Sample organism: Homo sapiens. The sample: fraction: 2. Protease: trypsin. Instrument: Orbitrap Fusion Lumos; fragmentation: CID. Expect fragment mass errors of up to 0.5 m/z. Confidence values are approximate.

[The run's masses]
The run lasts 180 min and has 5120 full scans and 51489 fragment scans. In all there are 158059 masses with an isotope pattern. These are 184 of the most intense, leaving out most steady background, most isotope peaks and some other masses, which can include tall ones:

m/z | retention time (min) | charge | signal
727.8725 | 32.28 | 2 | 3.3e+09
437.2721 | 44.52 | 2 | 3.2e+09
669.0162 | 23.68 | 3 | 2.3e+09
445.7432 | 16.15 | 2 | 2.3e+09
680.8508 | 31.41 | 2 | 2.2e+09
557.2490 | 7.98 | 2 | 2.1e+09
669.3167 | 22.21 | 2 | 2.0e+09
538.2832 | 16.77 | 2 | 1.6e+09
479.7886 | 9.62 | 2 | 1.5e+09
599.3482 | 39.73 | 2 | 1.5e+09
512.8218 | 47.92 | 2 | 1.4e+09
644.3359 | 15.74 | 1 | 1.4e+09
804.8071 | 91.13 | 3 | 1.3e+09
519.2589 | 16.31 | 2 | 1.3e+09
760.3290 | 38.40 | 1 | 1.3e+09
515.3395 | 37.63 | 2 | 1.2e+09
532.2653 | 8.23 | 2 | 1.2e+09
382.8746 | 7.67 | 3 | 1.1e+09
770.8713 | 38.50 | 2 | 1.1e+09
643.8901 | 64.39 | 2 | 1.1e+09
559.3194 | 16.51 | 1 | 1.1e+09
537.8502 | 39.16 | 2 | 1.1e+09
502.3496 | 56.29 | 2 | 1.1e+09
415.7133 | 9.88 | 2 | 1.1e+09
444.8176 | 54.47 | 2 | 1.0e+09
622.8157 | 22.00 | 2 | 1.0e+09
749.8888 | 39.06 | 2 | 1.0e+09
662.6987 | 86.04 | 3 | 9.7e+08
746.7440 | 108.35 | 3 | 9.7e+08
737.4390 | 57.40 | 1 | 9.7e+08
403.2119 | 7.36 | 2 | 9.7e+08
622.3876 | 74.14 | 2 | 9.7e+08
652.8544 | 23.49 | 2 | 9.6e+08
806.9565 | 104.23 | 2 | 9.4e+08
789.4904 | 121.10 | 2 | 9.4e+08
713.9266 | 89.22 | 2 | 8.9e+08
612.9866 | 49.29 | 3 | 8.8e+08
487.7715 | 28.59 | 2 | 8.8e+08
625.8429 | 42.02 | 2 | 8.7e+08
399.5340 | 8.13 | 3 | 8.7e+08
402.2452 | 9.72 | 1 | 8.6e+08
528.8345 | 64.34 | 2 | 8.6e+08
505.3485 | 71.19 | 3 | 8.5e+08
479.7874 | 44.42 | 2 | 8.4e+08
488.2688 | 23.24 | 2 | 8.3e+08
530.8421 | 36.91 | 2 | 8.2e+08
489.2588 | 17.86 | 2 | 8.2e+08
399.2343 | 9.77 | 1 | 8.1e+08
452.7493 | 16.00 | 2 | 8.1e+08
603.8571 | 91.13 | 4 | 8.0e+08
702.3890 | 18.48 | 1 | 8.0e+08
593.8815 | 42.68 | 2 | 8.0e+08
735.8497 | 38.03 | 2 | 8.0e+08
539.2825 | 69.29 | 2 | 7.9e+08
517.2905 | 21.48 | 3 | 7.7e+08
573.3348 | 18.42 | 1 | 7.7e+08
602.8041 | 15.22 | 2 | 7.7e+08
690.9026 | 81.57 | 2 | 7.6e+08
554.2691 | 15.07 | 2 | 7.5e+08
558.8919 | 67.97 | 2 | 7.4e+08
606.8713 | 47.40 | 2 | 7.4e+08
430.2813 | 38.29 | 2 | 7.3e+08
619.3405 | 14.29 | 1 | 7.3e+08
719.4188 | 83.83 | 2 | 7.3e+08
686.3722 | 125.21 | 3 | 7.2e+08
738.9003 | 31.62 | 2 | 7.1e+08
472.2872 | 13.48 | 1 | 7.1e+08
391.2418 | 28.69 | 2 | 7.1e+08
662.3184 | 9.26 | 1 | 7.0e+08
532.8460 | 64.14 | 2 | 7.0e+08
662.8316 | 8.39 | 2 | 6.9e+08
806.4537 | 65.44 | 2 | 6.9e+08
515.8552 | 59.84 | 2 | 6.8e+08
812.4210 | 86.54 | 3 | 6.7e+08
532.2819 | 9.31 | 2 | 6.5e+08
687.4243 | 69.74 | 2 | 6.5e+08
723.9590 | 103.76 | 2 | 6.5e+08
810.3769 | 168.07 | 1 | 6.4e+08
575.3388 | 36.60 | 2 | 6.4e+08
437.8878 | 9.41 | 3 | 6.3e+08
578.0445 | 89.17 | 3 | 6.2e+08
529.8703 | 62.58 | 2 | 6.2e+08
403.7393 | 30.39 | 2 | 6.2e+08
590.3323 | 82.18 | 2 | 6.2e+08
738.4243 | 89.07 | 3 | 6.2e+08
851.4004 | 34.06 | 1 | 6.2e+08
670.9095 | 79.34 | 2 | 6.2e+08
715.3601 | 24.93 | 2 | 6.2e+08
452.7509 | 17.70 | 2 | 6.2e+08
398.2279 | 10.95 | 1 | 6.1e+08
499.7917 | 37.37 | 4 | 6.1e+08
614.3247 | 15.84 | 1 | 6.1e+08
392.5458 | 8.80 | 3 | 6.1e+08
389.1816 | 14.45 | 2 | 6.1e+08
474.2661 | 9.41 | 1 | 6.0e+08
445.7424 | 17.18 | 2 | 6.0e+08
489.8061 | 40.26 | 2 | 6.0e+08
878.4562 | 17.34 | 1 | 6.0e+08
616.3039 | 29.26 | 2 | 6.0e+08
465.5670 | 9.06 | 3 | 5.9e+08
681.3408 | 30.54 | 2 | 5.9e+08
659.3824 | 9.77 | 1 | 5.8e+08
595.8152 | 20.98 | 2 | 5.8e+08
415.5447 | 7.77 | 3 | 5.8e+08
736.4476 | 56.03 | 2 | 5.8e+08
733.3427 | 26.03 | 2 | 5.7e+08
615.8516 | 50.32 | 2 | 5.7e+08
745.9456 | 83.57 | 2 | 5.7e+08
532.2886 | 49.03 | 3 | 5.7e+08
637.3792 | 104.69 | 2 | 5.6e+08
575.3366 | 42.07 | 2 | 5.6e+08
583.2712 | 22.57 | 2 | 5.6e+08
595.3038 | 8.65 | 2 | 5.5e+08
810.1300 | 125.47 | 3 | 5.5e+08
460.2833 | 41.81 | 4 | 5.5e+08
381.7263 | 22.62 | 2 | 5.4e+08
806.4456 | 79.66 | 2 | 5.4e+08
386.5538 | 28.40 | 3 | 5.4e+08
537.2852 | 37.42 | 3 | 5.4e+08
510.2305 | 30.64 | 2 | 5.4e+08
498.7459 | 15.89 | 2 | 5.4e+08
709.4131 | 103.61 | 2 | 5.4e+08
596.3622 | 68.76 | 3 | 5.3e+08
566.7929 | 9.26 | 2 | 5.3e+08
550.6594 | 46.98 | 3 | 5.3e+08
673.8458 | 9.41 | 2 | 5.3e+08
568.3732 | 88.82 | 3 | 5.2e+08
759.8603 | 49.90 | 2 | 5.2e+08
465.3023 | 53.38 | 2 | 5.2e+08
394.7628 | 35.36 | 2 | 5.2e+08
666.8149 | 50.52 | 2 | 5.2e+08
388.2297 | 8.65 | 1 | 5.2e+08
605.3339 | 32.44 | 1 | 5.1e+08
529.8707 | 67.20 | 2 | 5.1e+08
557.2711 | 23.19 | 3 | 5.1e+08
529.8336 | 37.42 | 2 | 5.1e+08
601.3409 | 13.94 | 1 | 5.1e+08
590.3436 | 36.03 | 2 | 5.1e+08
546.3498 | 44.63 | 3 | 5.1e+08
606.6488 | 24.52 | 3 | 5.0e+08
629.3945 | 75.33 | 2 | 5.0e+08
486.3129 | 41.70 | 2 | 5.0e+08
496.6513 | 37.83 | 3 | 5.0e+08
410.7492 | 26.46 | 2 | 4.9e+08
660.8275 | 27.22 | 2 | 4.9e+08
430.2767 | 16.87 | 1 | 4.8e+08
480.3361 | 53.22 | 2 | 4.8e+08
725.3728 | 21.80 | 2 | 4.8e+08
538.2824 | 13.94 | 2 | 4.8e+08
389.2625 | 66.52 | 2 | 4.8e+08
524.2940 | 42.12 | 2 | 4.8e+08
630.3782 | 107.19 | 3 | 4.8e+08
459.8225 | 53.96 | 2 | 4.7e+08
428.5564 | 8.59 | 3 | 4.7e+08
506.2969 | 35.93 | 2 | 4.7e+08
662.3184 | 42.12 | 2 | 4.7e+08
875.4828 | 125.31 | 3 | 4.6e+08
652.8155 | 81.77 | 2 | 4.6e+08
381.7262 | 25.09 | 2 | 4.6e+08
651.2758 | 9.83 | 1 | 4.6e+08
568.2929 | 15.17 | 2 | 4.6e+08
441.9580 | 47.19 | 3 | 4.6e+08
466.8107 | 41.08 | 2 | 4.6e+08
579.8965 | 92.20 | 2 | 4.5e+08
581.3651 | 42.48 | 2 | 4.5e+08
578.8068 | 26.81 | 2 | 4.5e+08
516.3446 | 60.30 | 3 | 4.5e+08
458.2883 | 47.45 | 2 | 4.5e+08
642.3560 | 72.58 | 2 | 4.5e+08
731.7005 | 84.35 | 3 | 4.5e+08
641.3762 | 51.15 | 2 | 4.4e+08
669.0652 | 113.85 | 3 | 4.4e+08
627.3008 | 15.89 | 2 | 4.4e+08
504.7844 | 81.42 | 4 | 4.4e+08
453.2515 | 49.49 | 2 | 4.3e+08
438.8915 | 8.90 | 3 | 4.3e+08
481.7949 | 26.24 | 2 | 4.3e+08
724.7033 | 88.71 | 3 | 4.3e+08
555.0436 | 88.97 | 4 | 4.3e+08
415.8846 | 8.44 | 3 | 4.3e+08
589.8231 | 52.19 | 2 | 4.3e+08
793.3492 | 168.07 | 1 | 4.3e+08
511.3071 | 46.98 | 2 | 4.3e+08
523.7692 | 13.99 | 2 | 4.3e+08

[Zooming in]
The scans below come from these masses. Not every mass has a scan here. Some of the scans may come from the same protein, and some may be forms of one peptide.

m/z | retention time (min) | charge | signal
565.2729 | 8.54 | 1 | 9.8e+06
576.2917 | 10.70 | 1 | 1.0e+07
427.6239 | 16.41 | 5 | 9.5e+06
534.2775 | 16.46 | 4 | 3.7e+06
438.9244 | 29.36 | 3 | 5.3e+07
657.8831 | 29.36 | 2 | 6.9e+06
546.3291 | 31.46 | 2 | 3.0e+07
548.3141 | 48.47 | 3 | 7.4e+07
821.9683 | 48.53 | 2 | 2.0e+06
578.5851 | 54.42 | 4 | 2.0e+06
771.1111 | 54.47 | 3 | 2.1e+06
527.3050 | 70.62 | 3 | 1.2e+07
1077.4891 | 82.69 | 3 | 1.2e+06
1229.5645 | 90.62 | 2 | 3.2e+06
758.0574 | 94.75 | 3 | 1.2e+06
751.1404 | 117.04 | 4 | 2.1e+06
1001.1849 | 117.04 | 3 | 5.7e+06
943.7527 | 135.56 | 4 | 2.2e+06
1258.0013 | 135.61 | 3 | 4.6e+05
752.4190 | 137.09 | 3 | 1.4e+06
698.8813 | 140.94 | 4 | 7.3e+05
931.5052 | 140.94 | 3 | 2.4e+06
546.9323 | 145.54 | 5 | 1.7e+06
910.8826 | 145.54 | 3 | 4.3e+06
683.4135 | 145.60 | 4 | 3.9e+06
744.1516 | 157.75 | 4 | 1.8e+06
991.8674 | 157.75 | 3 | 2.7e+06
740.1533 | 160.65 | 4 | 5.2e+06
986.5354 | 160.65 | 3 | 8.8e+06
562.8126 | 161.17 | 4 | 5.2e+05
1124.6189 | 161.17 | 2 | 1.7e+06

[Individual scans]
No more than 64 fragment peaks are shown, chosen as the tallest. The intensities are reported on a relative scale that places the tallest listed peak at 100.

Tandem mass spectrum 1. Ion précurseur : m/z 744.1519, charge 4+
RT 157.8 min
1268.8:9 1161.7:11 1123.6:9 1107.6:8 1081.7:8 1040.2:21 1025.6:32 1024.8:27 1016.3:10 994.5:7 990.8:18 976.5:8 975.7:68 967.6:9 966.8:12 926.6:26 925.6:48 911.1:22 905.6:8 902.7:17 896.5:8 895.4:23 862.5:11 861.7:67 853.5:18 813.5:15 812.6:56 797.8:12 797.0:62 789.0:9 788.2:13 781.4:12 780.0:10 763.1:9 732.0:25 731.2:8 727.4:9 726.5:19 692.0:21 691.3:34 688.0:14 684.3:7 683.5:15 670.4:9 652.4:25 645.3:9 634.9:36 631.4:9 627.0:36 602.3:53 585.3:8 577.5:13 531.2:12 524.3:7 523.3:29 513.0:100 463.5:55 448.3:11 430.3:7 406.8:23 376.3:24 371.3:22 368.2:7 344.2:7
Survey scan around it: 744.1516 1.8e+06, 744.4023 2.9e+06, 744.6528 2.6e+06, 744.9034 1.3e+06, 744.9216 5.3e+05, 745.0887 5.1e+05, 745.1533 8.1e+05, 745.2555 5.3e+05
Fragment ions: y1 (376.3), y2 (523.3), y3 (652.4), y4 (781.4), y5 (895.4), y5++ (448.3), y6 (994.5), y7 (1123.6), y8++ (627.0), y11++ (797.0), y12++ (853.5), y13++ (911.1), y14++ (975.7), y16++ (1081.7), b4 (670.4), b6 (812.6), b7 (925.6), b7++ (463.5), b8++ (513.0), b10 (1268.8), b10++ (634.9), b11++ (691.3), b14++ (861.7), b16++ (990.8), b17++ (1040.2), b19++ (1161.7), y2 isotope (524.3), b6 isotope (813.5), y5 isotope (896.5), b7 isotope (926.6)
Plausible peptides:
- [TMT6plex]-VNINAALVEDIINLEEVNEEM[Oxidation]K[TMT6plex]	99%

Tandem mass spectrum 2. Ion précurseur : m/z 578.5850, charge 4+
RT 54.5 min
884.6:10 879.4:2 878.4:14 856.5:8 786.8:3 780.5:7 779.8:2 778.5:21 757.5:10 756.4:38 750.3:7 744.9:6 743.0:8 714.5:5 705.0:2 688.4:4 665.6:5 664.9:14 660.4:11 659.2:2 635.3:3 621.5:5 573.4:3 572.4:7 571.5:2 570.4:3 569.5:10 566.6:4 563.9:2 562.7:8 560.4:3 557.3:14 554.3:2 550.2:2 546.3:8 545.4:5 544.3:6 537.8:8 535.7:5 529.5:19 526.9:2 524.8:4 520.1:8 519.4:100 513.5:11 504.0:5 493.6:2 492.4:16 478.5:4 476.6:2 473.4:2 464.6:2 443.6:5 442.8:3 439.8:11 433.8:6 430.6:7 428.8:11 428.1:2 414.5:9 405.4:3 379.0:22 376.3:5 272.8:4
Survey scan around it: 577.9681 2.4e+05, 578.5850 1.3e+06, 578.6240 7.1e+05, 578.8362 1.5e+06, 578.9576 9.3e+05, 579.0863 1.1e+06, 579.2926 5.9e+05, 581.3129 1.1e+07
Fragment ions: y1 (376.3), y5 (756.4), y5++ (379.0), y8++ (664.9), y9++ (714.5), y11++ (786.8), b3 (513.5), b8++ (492.4), b11++ (778.5), a2 or b6++ (414.5), b7 or b13++ (884.6), y5 isotope (757.5)
Plausible peptides:
- [TMT6plex]-DPALNSGVSQK[TMT6plex]PDPAK[TMT6plex]	99%

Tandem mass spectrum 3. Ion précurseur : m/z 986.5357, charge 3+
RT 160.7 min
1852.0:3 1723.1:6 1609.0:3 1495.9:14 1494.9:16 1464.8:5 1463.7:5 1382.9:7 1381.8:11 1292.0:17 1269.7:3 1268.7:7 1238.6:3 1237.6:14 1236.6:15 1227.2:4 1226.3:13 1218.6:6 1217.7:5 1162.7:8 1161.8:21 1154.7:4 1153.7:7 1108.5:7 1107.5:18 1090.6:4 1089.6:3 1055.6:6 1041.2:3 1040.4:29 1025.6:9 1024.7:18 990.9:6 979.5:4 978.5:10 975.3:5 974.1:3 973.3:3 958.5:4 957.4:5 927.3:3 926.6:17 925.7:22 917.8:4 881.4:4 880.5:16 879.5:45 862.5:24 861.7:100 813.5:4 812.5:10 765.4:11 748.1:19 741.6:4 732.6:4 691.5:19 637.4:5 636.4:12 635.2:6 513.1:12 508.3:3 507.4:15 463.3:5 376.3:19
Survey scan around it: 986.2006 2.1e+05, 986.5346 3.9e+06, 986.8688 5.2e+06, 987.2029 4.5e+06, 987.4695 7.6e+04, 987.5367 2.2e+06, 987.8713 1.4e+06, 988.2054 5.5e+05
Relative to scan 1, this peptide measures about 15.99 Da lighter. Shared peaks include scan 1's b7, b8++, b10, b11++, b14++, b17++, b19++ and y1. Moved by the same mass: that scan's y2 to 507.4, y3 to 636.4, y4 to 765.4, y5 to 879.5, y6 to 978.5.
Fragment ions: y1 (376.3), y2 (507.4), y3 (636.4), y4 (765.4), y5 (879.5), y6 (978.5), y7 (1107.5), y8 (1236.6), y10 (1463.7), y10++ (732.6), b5 (741.6), b6 (812.5), b7 (925.7), b8 (1024.7), b8++ (513.1), b9 (1153.7), b10 (1268.7), b11 (1381.8), b11++ (691.5), b12 (1494.9), b12++ (748.1), b13 (1609.0), b14++ (861.7), b17++ (1040.4), b19++ (1161.8), b20++ (1226.3), b21++ (1292.0), y7-H2O (1089.6), y7-NH3 (1090.6), y8-H2O (1218.6), y2 isotope (508.3), y3 isotope (637.4), b6 isotope (813.5), y5 isotope (880.5), b7 isotope (926.6), y6 isotope (979.5), b8 isotope (1025.6), y7 isotope (1108.5), b9 isotope (1154.7), y8 isotope (1237.6), b10 isotope (1269.7), b11 isotope (1382.9), y10 isotope (1464.8), b12 isotope (1495.9)
Plausible peptides:
- [TMT6plex]-VNINAALVEDIINLEEVNEEMK[TMT6plex]	99%

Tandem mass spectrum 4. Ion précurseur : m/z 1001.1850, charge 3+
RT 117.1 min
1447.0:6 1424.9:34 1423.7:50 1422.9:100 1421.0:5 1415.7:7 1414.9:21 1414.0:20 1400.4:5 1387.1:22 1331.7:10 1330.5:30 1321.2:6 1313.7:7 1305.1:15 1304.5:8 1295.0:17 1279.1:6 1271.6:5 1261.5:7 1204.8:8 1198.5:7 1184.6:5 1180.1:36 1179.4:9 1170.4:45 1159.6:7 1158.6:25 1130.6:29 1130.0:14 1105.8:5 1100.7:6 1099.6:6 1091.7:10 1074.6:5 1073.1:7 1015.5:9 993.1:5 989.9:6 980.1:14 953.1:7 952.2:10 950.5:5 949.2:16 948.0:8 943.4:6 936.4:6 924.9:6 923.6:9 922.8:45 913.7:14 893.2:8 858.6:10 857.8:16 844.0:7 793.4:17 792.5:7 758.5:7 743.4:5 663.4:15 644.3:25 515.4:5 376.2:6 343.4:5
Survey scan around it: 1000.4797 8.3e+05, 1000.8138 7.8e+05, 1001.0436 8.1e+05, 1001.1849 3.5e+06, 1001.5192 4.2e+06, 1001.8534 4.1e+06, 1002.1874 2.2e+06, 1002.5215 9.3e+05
Fragment ions: y1 (376.2), y4 (663.4), y5 (792.5), y7 (1099.6), y9++ (793.4), y11++ (922.8), y12++ (980.1), y13++ (1073.1), y14++ (1130.0), y15++ (1179.4), y17++ (1295.0), y18++ (1330.5), b1 (343.4), b3 (515.4), b5 (743.4), b8 (1158.6), b12++ (952.2), b14++ (1105.8), b15++ (1170.4), b18++ (1313.7), y11-H2O++ (913.7), y18-H2O++ (1321.2), b16-H2O++ (1204.8), a7 (1015.5), b4 or b9++ (644.3), b8 isotope (1159.6)
Plausible peptides:
- [TMT6plex]-LATEVNWDEEK[TMT6plex]EC[Carbamidomethyl]FESLSK[TMT6plex]	99%

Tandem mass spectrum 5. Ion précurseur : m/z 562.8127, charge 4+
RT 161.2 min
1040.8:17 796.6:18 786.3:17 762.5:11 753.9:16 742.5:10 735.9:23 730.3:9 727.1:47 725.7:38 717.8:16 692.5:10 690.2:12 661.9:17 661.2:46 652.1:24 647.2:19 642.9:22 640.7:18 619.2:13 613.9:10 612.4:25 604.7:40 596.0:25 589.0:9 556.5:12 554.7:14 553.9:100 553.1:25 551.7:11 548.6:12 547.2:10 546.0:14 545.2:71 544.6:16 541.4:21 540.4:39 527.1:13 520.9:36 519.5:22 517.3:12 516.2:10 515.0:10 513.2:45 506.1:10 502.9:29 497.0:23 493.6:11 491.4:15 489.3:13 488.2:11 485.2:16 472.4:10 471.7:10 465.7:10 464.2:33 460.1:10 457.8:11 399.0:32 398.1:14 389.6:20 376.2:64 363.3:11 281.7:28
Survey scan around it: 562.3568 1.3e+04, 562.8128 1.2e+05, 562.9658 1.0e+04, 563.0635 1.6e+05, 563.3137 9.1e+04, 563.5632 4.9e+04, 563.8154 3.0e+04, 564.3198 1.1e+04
Fragment ions: y1 (376.2), y2++ (281.7), y8++ (604.7), y9++ (661.2), y11++ (762.5), b4 (612.4), b5 (725.7), b6 (796.6), b8 (1040.8), b8++ (520.9), b10++ (642.9), b12++ (735.9), b13++ (786.3), y10++ or b12-H2O++ (727.1)
Plausible peptides:
- [TMT6plex]-VLGILAMIDEGETDWK[TMT6plex]	99%

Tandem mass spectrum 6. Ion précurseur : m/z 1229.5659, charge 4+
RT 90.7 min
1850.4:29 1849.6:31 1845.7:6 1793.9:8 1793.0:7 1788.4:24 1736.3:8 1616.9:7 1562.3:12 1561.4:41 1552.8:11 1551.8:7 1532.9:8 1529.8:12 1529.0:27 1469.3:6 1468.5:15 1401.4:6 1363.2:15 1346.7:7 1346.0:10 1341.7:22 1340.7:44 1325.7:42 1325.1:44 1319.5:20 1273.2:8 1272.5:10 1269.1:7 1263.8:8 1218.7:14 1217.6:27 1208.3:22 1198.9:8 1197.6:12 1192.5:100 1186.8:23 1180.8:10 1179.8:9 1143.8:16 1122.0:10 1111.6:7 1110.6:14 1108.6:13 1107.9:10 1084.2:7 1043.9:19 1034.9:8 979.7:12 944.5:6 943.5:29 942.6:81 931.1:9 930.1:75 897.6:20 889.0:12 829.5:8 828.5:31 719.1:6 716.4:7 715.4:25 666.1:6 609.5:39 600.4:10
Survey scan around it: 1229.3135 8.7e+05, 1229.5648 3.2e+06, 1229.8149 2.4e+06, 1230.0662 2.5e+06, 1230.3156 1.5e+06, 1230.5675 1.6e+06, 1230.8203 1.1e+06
Fragment ions: y8 (1217.6), y8++ (609.5), y9++ (666.1), y13++ (930.1), y14++ (979.7), y17++ (1143.8), y18++ (1208.3), y19++ (1272.5), y20++ (1346.0), y22++ (1468.5), y23++ (1532.9), y24++ (1561.4), y25+++ (1084.2), y26+++ (1122.0), y28+++ (1192.5), y29++ (1845.7), y30+++ (1269.1), y32+++ (1325.1), y33+++ (1363.2), b4 (600.4), b5 (715.4), b6 (828.5), b7 (942.6), b9 (1110.6), b11 (1340.7), b13 (1551.8), b15++ (897.6), b26++ (1529.0), b29++ (1736.3), b30++ (1793.0), b31++ (1849.6), y19-H2O++ (1263.8), a10 (1197.6), b5 isotope (716.4), b6 isotope (829.5), b7 isotope (943.5), b9 isotope (1111.6), y8 isotope (1218.7), b11 isotope (1341.7)
Plausible peptides:
- [TMT6plex]-AAVEDINPADDPNNQGEDEFEEAEQVREENLPDENEEQK[TMT6plex] with an M+1 precursor	75%
- [TMT6plex]-AAVEDINPADDPNNQGEDEFEEAEQVREEN[Deamidated]LPDENEEQK[TMT6plex]	5%
- [TMT6plex]-AAVEDINPADDPNNQGEDEFEEAEQ[Deamidated]VREENLPDENEEQK[TMT6plex]	5%

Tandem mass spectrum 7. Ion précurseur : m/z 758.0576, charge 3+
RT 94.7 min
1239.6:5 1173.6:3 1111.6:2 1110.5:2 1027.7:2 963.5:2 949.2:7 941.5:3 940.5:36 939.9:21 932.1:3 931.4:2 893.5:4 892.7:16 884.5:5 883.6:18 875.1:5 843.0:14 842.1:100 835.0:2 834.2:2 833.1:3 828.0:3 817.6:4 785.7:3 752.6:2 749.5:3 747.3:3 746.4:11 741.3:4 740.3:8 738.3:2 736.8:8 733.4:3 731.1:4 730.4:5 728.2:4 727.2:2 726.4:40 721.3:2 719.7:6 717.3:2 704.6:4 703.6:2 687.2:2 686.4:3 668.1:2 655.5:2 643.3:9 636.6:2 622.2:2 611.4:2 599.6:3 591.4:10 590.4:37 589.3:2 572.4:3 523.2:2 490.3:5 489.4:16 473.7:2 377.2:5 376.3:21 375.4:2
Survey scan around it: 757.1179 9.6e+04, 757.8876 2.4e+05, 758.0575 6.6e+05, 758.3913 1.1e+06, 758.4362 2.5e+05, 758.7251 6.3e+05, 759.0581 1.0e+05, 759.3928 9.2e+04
Fragment ions: y1 (376.3), y2 (489.4), y3 (590.4), y4 (703.6), y5 (817.6), b4 (749.5), b7 (1110.5), b12++ (842.1), b13++ (892.7), y3-H2O (572.4), b13-H2O++ (883.6), b14-H2O++ (939.9), y1 isotope (377.2), y2 isotope (490.3), y3 isotope (591.4), b7 isotope (1111.6)
Plausible peptides:
- [TMT6plex]-QM[Oxidation]PFTEMSEENITIK[TMT6plex]	50%
- [TMT6plex]-QMPFTEM[Oxidation]SEENITIK[TMT6plex]	45%

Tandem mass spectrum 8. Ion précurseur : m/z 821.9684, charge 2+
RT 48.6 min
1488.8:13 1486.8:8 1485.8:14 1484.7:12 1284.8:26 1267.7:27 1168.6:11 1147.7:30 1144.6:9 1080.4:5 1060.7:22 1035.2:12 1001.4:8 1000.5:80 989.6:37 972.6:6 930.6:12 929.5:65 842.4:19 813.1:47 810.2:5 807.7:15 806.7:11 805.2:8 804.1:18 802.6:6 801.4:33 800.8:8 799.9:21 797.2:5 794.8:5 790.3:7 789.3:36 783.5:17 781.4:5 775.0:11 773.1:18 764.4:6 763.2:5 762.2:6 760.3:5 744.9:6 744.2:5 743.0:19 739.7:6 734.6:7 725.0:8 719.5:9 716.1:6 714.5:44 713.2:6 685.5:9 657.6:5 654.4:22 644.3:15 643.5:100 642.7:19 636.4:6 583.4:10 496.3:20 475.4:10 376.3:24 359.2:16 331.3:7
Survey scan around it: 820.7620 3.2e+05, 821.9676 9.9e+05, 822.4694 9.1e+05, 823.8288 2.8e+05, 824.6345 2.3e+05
Fragment ions: y1 (376.3), y2 (475.4), y4 (643.5), y5 (714.5), y6 (842.4), y7 (989.6), y8 (1060.7), y9 (1147.7), y10 (1284.8), b1 (359.2), b2 (496.3), b3 (583.4), b4 (654.4), b5 (801.4), b6 (929.5), b7 (1000.5), b9 (1168.6), b4-H2O (636.4), b5-H2O (783.5), b8-NH3 (1080.4), a1 (331.3), b10 or y10-NH3 (1267.7), p-H2O++ (813.1), y4 isotope (644.3), b5 isotope (802.6), b6 isotope (930.6), b7 isotope (1001.4)
Plausible peptides:
- [TMT6plex]-EHSAFQAPAVK[TMT6plex]	99%

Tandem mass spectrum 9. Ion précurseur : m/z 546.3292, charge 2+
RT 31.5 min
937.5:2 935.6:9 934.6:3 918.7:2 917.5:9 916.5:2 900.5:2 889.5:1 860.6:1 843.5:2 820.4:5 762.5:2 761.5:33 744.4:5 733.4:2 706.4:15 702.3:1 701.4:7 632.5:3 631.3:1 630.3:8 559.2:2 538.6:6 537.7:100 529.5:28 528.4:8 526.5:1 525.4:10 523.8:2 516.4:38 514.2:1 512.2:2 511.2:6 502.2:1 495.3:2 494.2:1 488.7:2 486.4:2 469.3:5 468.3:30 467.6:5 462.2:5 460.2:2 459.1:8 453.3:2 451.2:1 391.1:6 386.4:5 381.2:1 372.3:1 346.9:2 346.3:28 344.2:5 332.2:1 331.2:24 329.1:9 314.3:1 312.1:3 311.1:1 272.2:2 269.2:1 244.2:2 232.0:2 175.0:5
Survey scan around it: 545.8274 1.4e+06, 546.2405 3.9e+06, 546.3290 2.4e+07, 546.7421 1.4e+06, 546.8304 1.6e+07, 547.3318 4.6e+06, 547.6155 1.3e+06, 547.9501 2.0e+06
Fragment ions: y1 (175.0), y3 (331.2), y5 (559.2), y6 (706.4), b1 (386.4), b3 (632.5), b4 (761.5), b6 (917.5), b2-NH3 (516.4), b4-NH3 (744.4), p-H2O++ (537.7), b4 isotope (762.5), b6 isotope (918.7)
Plausible peptides:
- [TMT6plex]-RFVEVGR	99%

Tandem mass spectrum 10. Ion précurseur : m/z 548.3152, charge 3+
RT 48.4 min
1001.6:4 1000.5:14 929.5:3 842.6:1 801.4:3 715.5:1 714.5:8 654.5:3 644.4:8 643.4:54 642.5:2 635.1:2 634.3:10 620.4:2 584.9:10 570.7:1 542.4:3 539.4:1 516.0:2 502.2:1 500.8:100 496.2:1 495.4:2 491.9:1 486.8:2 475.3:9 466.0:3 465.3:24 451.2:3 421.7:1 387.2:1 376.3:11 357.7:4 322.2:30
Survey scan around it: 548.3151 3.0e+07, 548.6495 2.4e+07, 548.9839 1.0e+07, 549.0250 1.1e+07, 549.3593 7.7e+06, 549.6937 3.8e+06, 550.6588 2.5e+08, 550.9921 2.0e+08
Same neutral mass as scan 8, in a different charge state and at about the same time. The peaks in common include scan 8's b5, b6, b7, y1, y2, y4, y5 and y6.
Fragment ions: y1 (376.3), y2 (475.3), y4 (643.4), y4++ (322.2), y5 (714.5), y5++ (357.7), y6 (842.6), b4 (654.5), b5 (801.4), b6 (929.5), b6++ (465.3), b7 (1000.5), b7++ (500.8), b9++ (584.9), p-H2O+++ (542.4), y4 isotope (644.4), y5 isotope (715.5), b7 isotope (1001.6)
Plausible peptides:
- [TMT6plex]-EHSAFQAPAVK[TMT6plex]	99%

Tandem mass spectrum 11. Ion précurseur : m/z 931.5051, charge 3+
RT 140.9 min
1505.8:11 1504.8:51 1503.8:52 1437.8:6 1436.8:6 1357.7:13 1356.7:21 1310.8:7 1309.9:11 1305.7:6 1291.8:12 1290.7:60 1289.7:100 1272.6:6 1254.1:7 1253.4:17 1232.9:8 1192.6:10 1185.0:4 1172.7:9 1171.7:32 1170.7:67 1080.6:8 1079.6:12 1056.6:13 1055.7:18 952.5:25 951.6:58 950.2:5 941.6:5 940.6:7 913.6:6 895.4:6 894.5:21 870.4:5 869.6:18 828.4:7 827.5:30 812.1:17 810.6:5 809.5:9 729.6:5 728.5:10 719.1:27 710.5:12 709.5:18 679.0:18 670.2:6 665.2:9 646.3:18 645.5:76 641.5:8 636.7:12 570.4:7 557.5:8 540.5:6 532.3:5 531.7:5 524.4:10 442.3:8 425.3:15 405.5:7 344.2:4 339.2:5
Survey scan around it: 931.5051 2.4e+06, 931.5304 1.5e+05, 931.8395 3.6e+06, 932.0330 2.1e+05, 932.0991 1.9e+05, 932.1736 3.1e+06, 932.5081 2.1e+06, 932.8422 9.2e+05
Fragment ions: y3 (425.3), y4 (524.4), y6 (709.5), y8 (894.5), y9 (951.6), y10 (1079.6), y10++ (540.5), y11 (1192.6), y12 (1289.7), y12++ (645.5), y13 (1436.8), y13++ (719.1), y14++ (812.1), y15++ (869.6), y22++ (1232.9), b2 (442.3), b3 (570.4), b4 (641.5), b5 (728.5), b6 (827.5), b7 (940.6), b8 (1055.7), b9 (1170.7), b10 (1356.7), b10++ (679.0), b11 (1503.8), b15++ (950.2), b21++ (1253.4), b22++ (1309.9), b6-H2O (809.5), b5 isotope (729.6), b6 isotope (828.4), y8 isotope (895.4), y9 isotope (952.5), b8 isotope (1056.6), y10 isotope (1080.6), b9 isotope (1171.7), y12 isotope (1290.7), b10 isotope (1357.7), y13 isotope (1437.8), b11 isotope (1504.8)
Plausible peptides:
- [TMT6plex]-VLQASVLDDWFPLQGGQGQVHLR	99%

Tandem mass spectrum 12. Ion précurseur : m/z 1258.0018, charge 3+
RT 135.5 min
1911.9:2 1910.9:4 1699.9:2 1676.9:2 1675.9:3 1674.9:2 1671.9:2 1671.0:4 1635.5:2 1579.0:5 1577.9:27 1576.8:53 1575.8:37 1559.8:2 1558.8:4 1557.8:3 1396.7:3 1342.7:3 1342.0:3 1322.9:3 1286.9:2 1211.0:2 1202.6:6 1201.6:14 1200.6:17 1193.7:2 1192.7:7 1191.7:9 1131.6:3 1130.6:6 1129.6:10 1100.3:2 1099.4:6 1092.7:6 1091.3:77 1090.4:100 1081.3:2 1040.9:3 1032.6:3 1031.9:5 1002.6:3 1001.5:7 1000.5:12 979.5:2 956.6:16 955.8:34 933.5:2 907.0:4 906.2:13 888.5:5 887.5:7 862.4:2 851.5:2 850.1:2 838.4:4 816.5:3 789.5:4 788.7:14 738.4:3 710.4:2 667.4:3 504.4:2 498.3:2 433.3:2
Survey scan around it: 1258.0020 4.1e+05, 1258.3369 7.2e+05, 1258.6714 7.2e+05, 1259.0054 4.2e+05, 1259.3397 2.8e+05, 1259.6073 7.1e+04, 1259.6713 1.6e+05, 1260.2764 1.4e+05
Fragment ions: y2 (433.3), y3 (504.4), y4 (667.4), y5 (738.4), y6 (851.5), y10 (1191.7), y14 (1575.8), y14++ (788.7), y15 (1674.9), y24++ (1286.9), b5 (816.5), b6 (887.5), b7 (1000.5), b8 (1129.6), b9 (1200.6), b11 (1396.7), b15++ (906.2), b16++ (955.8), y14-H2O (1557.8), y14-NH3 (1558.8), b7 isotope (1001.5), b8 isotope (1130.6), y10 isotope (1192.7), b9 isotope (1201.6), y14-NH3 isotope (1559.8), y15 isotope (1675.9)
Plausible peptides:
- [TMT6plex]-C[Carbamidomethyl]GQQLAIEAPVDADLVSTVPESATPAALAYAGK[TMT6plex]	99%

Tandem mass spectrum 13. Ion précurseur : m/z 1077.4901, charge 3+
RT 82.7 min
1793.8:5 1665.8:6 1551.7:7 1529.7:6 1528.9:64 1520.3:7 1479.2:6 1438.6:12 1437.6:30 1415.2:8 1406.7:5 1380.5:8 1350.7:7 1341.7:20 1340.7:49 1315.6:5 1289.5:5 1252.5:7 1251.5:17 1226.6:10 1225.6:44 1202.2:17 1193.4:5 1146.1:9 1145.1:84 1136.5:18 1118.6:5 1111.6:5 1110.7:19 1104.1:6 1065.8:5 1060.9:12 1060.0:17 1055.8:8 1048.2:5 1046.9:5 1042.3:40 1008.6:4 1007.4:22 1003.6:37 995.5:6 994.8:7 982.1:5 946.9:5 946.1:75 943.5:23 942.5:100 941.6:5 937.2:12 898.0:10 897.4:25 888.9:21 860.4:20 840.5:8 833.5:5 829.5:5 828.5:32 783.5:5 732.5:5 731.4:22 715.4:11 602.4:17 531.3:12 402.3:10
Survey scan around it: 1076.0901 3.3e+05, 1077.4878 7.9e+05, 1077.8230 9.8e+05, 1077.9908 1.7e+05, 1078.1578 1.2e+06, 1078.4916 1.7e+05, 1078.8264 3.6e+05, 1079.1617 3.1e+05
Fragment ions: y3 (402.3), y4 (531.3), y5 (602.4), y6 (731.4), y7 (860.4), y8 (1007.4), y9 (1136.5), y10 (1251.5), y12 (1437.6), y13++ (783.5), y14++ (840.5), y16++ (946.1), y17++ (1003.6), y20++ (1145.1), y21++ (1202.2), b5 (715.4), b6 (828.5), b7 (942.5), b9 (1110.7), b10 (1225.6), b11 (1340.7), b13 (1551.7), b14 (1665.8), b14++ (833.5), b18++ (1048.2), b23++ (1350.7), b24++ (1415.2), b25++ (1479.2), b26++ (1528.9), y9-H2O (1118.6), y15++ or b15++ (897.4), y6 isotope (732.5), b6 isotope (829.5), b7 isotope (943.5), b9 isotope (1111.6), b10 isotope (1226.6), y10 isotope (1252.5), b11 isotope (1341.7), y12 isotope (1438.6)
Plausible peptides:
- [TMT6plex]-AAVEDINPADDPNNQGEDEFEEAEQVR	99%

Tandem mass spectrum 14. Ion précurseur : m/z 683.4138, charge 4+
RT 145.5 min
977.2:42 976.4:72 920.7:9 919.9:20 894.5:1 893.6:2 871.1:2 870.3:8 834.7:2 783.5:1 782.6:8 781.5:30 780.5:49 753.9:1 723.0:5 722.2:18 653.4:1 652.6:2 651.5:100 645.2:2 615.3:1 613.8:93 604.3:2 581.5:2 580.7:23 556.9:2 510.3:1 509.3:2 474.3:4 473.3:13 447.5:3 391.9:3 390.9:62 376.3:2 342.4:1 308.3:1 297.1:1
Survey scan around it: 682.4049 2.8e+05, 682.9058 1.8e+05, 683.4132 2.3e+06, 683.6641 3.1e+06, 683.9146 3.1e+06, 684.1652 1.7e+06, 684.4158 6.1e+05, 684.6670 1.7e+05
Fragment ions: y2 (473.3), y5 (780.5), y5++ (390.9), y6++ (447.5), b8++ (580.7), b11++ (722.2), b14++ (870.3), b15++ (919.9), b16++ (976.4), y2 isotope (474.3), y5 isotope (781.5)
Plausible peptides:
- [TMT6plex]-RPLEATFDLGIPQAVLPPLPK[TMT6plex]	90%

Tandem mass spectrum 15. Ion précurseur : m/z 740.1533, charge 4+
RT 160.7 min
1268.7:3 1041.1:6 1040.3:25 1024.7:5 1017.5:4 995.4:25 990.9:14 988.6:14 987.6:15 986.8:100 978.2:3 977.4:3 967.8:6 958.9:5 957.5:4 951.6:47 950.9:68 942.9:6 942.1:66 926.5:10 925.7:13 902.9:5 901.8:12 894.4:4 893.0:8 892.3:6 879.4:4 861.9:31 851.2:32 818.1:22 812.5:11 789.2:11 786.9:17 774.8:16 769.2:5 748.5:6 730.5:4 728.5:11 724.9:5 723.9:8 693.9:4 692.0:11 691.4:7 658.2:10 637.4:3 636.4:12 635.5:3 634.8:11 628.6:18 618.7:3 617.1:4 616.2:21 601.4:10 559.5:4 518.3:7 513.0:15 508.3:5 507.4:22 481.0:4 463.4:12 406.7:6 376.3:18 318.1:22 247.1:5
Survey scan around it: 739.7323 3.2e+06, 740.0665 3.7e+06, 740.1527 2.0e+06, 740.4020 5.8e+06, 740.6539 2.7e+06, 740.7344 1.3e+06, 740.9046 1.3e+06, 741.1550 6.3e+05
Same neutral mass as scan 3, at another charge and at about the same time. Recurring here: scan 3's b10, b11++, b14++, b17++, y1, y2, y3 and y5.
Fragment ions: y1 (376.3), y2 (507.4), y3 (636.4), y5 (879.4), y11++ (789.2), y14++ (967.8), b6 (812.5), b7 (925.7), b7++ (463.4), b8 (1024.7), b8++ (513.0), b10 (1268.7), b11++ (691.4), b14++ (861.9), b16++ (990.9), b17++ (1040.3), y2 isotope (508.3), y3 isotope (637.4)
Plausible peptides:
- [TMT6plex]-VNINAALVEDIINLEEVNEEMK[TMT6plex]	90%

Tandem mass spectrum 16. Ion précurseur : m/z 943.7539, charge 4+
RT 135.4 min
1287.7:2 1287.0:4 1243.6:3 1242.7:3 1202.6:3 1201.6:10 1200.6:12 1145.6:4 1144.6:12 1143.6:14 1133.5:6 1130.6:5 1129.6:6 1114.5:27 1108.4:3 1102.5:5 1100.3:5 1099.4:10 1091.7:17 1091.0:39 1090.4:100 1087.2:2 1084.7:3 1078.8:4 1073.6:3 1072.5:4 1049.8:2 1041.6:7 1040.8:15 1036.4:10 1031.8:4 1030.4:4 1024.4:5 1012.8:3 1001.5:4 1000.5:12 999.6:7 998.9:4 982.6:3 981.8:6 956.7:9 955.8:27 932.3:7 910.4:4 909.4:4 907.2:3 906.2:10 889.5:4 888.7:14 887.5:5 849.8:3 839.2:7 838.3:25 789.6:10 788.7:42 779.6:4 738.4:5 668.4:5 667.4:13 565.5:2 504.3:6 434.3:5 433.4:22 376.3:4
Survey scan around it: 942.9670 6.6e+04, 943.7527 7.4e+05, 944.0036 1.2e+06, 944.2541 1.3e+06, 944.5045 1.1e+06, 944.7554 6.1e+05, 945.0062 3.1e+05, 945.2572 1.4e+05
The same neutral mass as scan 12, at another charge and at about the same time. Shared peaks include scan 12's b9, b15++, b16++, y2, y3, y4, y5 and y14++.
Fragment ions: y1 (376.3), y2 (433.4), y3 (504.3), y4 (667.4), y5 (738.4), y14++ (788.7), y15++ (838.3), y16++ (888.7), b6 (887.5), b7 (1000.5), b8 (1129.6), b9 (1200.6), b15++ (906.2), b16++ (955.8), b19++ (1099.4), b18-H2O++ (1040.8), y2 isotope (434.3), y4 isotope (668.4), b7 isotope (1001.5), b8 isotope (1130.6), b9 isotope (1201.6)
Plausible peptides:
- [TMT6plex]-C[Carbamidomethyl]GQQLAIEAPVDADLVSTVPESATPAALAYAGK[TMT6plex]	90%

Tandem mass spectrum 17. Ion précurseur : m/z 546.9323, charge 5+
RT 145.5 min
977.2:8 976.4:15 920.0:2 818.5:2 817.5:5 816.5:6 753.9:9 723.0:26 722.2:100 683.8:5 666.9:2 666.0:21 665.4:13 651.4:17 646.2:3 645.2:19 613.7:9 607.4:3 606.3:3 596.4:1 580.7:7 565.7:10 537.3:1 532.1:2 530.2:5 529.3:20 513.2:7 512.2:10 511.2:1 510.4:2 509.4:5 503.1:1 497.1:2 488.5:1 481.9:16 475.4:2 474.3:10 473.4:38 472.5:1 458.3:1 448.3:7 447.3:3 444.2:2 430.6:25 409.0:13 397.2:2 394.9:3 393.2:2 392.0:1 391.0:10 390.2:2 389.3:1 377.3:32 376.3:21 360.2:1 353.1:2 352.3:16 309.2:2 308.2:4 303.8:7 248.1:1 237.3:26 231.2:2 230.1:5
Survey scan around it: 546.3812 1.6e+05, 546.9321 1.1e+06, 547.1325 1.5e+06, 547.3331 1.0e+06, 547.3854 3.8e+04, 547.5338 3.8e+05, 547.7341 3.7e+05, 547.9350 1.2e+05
Same neutral mass as scan 14, at another charge and at about the same time. Recurring here: scan 14's b11++, b16++, y2, y5++ and y6++.
Fragment ions: y1 (376.3), y2 (473.4), y2++ (237.3), y5++ (391.0), y6++ (447.3), y10++ (645.2), b11++ (722.2), b16++ (976.4), b10++ or y4-H2O (665.4), y2 isotope (474.3)
Plausible peptides:
- [TMT6plex]-RPLEATFDLGIPQAVLPPLPK[TMT6plex]	99%

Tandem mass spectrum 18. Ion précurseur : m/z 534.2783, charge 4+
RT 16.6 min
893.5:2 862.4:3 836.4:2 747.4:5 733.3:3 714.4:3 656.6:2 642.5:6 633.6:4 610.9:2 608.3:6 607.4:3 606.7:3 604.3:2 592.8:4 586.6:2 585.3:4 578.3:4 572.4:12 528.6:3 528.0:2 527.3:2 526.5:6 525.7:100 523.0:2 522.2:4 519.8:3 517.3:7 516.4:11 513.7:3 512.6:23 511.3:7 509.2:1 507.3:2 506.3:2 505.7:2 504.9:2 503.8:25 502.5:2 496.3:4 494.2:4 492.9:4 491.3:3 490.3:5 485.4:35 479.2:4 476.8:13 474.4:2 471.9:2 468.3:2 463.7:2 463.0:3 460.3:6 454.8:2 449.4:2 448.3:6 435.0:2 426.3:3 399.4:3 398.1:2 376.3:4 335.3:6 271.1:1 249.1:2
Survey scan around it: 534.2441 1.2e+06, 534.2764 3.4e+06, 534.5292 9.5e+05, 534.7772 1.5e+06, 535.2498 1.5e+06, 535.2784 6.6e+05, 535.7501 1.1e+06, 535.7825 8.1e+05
Fragment ions: y1 (376.3), y7++ (578.3), y8++ (642.5), b3 (585.3), b4 (714.4)
Plausible peptides:
- [TMT6plex]-EPEEHQVEEEHRK[TMT6plex]	90%

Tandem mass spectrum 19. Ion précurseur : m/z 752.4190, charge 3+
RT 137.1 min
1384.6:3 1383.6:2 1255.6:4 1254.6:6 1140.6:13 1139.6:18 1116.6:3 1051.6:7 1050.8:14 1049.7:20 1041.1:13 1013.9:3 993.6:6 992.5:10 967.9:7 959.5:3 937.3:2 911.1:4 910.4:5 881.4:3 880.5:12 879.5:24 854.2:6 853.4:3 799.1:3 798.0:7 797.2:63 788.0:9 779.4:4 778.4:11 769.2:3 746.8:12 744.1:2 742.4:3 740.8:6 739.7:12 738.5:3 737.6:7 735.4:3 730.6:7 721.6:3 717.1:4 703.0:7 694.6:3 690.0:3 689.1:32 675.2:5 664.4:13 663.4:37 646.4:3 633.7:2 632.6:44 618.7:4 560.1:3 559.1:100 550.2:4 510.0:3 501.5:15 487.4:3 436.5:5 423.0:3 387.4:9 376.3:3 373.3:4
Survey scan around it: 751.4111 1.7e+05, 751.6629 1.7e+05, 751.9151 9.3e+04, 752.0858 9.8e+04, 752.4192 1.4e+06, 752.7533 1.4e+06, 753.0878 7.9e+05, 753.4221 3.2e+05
Fragment ions: y5 (663.4), y6 (778.4), y7 (879.5), y8 (992.5), y9 (1139.6), y10 (1254.6), y11 (1383.6), b3++ (387.4), b5++ (501.5), b6 (1116.6), b6++ (559.1), b7++ (632.6), b8++ (689.1), b9++ (739.7), b10++ (797.2), b11++ (853.4), b14++ (1041.1), y5-NH3 (646.4), b10-H2O++ (788.0), p-H2O+++ (746.8), y5 isotope (664.4), y6 isotope (779.4), y7 isotope (880.5), y8 isotope (993.6), y9 isotope (1140.6), y10 isotope (1255.6)
Plausible peptides:
- [TMT6plex]-K[TMT6plex]VSVEDFLTDLNNFR	99%

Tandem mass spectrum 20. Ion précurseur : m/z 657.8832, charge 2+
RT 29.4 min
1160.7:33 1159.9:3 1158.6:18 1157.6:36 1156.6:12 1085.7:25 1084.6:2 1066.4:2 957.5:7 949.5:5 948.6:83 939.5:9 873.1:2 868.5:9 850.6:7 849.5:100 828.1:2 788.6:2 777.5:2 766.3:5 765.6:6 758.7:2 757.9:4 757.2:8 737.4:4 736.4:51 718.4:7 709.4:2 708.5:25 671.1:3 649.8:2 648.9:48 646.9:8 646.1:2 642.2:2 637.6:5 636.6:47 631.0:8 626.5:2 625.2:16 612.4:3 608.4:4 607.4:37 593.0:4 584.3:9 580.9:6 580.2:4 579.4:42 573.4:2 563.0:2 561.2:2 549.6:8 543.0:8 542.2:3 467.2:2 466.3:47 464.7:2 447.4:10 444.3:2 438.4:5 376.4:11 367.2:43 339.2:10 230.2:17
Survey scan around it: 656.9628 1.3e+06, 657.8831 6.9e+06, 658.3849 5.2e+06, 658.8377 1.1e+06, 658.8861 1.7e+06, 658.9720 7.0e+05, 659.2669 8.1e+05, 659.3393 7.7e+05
Fragment ions: y1 (376.4), y2 (447.4), y3 (607.4), y4 (736.4), y5 (849.5), y6 (948.6), b1 (367.2), b2 (466.3), b3 (579.4), b4 (708.5), b5 (868.5), b6 (939.5), y4-H2O (718.4), a1 (339.2), a2 (438.4), p-H2O++ (648.9), b2 isotope (467.2), b3 isotope (580.2), y3 isotope (608.4), b4 isotope (709.4), y4 isotope (737.4), y6 isotope (949.5)
Plausible peptides:
- [TMT6plex]-HVIEC[Carbamidomethyl]AK[TMT6plex]	99%

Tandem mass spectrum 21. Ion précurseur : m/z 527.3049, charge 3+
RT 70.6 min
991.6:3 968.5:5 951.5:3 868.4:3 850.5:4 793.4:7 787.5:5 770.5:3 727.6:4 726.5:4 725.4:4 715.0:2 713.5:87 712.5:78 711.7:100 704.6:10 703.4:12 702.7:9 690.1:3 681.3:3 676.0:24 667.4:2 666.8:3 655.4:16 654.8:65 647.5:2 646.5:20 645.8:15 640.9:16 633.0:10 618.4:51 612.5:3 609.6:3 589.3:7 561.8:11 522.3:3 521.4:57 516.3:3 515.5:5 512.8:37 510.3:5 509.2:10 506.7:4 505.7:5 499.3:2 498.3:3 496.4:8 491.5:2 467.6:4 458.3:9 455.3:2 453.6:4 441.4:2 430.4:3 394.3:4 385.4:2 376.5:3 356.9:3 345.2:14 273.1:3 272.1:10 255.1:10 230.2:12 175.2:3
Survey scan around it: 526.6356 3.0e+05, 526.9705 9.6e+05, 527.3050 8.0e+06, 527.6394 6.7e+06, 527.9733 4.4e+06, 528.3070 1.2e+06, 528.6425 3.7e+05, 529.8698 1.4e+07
Fragment ions: y1 (175.2), y2 (272.1), y5 (787.5), y5++ (394.3), y7 (991.6), y7++ (496.4), y8++ (561.8), y9++ (618.4), b1 (345.2), b2 (458.3), b3 (589.3), b4 (646.5), b5 (793.4), b6 (850.5), b7 (951.5), b8++ (654.8), b9++ (703.4), y2-NH3 (255.1), y4-NH3 (713.5), y5-NH3 (770.5), b8-H2O++ (645.8), p-H2O+++ (521.4), b4 isotope (647.5)
Plausible peptides:
- [TMT6plex]-DLMGFGTK[TMT6plex]PR	99%

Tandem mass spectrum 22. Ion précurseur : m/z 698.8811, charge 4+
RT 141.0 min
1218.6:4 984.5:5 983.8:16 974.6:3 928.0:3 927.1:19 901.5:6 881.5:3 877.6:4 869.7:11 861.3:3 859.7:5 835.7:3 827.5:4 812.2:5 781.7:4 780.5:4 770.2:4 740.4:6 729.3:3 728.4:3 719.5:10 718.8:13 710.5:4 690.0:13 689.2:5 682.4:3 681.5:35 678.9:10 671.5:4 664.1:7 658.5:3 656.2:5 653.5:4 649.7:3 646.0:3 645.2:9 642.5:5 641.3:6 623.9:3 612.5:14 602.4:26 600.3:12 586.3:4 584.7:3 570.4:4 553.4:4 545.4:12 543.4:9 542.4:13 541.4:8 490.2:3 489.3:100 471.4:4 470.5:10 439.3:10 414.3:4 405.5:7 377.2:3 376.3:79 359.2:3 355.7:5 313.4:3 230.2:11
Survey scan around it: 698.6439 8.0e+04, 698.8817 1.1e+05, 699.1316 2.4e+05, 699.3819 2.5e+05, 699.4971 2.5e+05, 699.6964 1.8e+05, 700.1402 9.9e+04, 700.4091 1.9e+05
Same neutral mass as scan 11, at another charge and at about the same time. Recurring here: that scan's b4, b5, b6, b10++, y12++, y13++, y14++ and y15++.
Fragment ions: y12++ (645.2), y13++ (718.8), y14++ (812.2), y15++ (869.7), y16++ (927.1), y17++ (983.8), b3 (570.4), b4 (641.3), b5 (728.4), b6 (827.5), b10++ (678.9), y8-NH3 (877.6), y16-H2O+++ (612.5), b3-NH3 (553.4), a3 (542.4)
Plausible peptides:
- [TMT6plex]-VLQASVLDDWFPLQGGQGQVHLR	90%

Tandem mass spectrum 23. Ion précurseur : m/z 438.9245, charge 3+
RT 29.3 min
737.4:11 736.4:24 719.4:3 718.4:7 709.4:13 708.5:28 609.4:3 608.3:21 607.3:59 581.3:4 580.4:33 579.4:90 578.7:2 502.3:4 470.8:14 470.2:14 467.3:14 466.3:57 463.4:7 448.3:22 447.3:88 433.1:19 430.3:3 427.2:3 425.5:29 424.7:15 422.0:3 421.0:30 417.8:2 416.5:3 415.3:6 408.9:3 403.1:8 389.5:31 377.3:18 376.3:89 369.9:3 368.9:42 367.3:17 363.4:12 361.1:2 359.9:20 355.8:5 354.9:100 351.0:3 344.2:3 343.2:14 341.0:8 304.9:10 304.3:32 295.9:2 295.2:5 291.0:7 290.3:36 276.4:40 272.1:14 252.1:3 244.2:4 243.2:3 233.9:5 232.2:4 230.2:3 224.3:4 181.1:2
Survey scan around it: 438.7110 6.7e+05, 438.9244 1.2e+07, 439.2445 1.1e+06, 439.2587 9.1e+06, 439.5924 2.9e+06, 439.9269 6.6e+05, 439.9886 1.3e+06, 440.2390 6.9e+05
The same neutral mass as scan 20, at another charge and at about the same time. Recurring here: that scan's b1, b2, b3, b4, y1, y2, y3 and y4.
Fragment ions: y1 (376.3), y2 (447.3), y3 (607.3), y3++ (304.3), y4 (736.4), y4++ (368.9), y5++ (425.5), b1 (367.3), b2 (466.3), b3 (579.4), b3++ (290.3), b4 (708.5), b4++ (354.9), b6++ (470.2), y4-H2O (718.4), y4-H2O++ (359.9), p-H2O+++ (433.1), y1 isotope (377.3), b2 isotope (467.3), b3 isotope (580.4), y3 isotope (608.3), b4 isotope (709.4), y4 isotope (737.4)
Plausible peptides:
- [TMT6plex]-HVIEC[Carbamidomethyl]AK[TMT6plex]	99%

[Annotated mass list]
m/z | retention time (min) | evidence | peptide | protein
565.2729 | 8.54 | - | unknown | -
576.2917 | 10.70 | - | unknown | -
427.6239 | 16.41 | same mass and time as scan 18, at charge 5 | [TMT6plex]-EPEEHQVEEEHRK[TMT6plex] | GOLIM4
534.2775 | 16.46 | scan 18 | [TMT6plex]-EPEEHQVEEEHRK[TMT6plex] | GOLIM4
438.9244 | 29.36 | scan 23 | [TMT6plex]-HVIEC[Carbamidomethyl]AK[TMT6plex] | MSH2
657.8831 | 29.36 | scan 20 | [TMT6plex]-HVIEC[Carbamidomethyl]AK[TMT6plex] | MSH2
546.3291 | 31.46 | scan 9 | [TMT6plex]-RFVEVGR | RPL14
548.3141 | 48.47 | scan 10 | [TMT6plex]-EHSAFQAPAVK[TMT6plex] | TRAM1
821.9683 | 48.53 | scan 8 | [TMT6plex]-EHSAFQAPAVK[TMT6plex] | TRAM1
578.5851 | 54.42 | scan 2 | [TMT6plex]-DPALNSGVSQK[TMT6plex]PDPAK[TMT6plex] | TOP2A
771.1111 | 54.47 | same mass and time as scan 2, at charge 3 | [TMT6plex]-DPALNSGVSQK[TMT6plex]PDPAK[TMT6plex] | TOP2A
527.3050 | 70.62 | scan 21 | [TMT6plex]-DLMGFGTK[TMT6plex]PR | MTOR
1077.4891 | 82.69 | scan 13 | [TMT6plex]-AAVEDINPADDPNNQGEDEFEEAEQVR | GOLIM4
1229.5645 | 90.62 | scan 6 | [TMT6plex]-AAVEDINPADDPNNQGEDEFEEAEQVREENLPDENEEQK[TMT6plex] with an M+1 precursor (uncertain) | GOLIM4
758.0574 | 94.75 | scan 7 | [TMT6plex]-QM[Oxidation]PFTEMSEENITIK[TMT6plex] (site uncertain) | MSH2
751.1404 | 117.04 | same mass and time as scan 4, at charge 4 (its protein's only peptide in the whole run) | [TMT6plex]-LATEVNWDEEK[TMT6plex]EC[Carbamidomethyl]FESLSK[TMT6plex] | MLH1 (rests on one peptide)
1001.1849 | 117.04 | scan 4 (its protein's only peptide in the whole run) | [TMT6plex]-LATEVNWDEEK[TMT6plex]EC[Carbamidomethyl]FESLSK[TMT6plex] | MLH1 (rests on one peptide)
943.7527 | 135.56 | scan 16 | [TMT6plex]-C[Carbamidomethyl]GQQLAIEAPVDADLVSTVPESATPAALAYAGK[TMT6plex] | PPAT
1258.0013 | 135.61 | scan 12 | [TMT6plex]-C[Carbamidomethyl]GQQLAIEAPVDADLVSTVPESATPAALAYAGK[TMT6plex] | PPAT
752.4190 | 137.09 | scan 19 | [TMT6plex]-K[TMT6plex]VSVEDFLTDLNNFR | DIAPH3
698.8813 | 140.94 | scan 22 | [TMT6plex]-VLQASVLDDWFPLQGGQGQVHLR | ESYT1
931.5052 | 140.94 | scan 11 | [TMT6plex]-VLQASVLDDWFPLQGGQGQVHLR | ESYT1
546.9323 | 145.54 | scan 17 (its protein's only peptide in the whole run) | [TMT6plex]-RPLEATFDLGIPQAVLPPLPK[TMT6plex] | MBNL1 (rests on one peptide)
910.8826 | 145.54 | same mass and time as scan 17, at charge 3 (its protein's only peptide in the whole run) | [TMT6plex]-RPLEATFDLGIPQAVLPPLPK[TMT6plex] | MBNL1 (rests on one peptide)
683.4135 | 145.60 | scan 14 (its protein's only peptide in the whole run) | [TMT6plex]-RPLEATFDLGIPQAVLPPLPK[TMT6plex] | MBNL1 (rests on one peptide)
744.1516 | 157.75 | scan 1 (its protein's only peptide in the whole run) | [TMT6plex]-VNINAALVEDIINLEEVNEEM[Oxidation]K[TMT6plex] | MRRF (rests on one peptide)
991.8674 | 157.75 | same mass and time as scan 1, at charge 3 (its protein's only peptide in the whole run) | [TMT6plex]-VNINAALVEDIINLEEVNEEM[Oxidation]K[TMT6plex] | MRRF (rests on one peptide)
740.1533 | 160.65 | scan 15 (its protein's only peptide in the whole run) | [TMT6plex]-VNINAALVEDIINLEEVNEEMK[TMT6plex] | MRRF (rests on one peptide)
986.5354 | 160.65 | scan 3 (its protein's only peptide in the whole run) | [TMT6plex]-VNINAALVEDIINLEEVNEEMK[TMT6plex] | MRRF (rests on one peptide)
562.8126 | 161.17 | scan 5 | [TMT6plex]-VLGILAMIDEGETDWK[TMT6plex] | PPA1
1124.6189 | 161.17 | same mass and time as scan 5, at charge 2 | [TMT6plex]-VLGILAMIDEGETDWK[TMT6plex] | PPA1

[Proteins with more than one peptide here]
- Scans 6, 13 and 18: 3 peptides of Golgi integral membrane protein 4 (GOLIM4, O00461). These scans cover residues 329-341 and 543-581 of its 696 residues.
- Scans 7, 20 and 23: 2 peptides of DNA mismatch repair protein Msh2 (MSH2, P43246). These scans cover residues 839-845 and 893-907 of its 934 residues.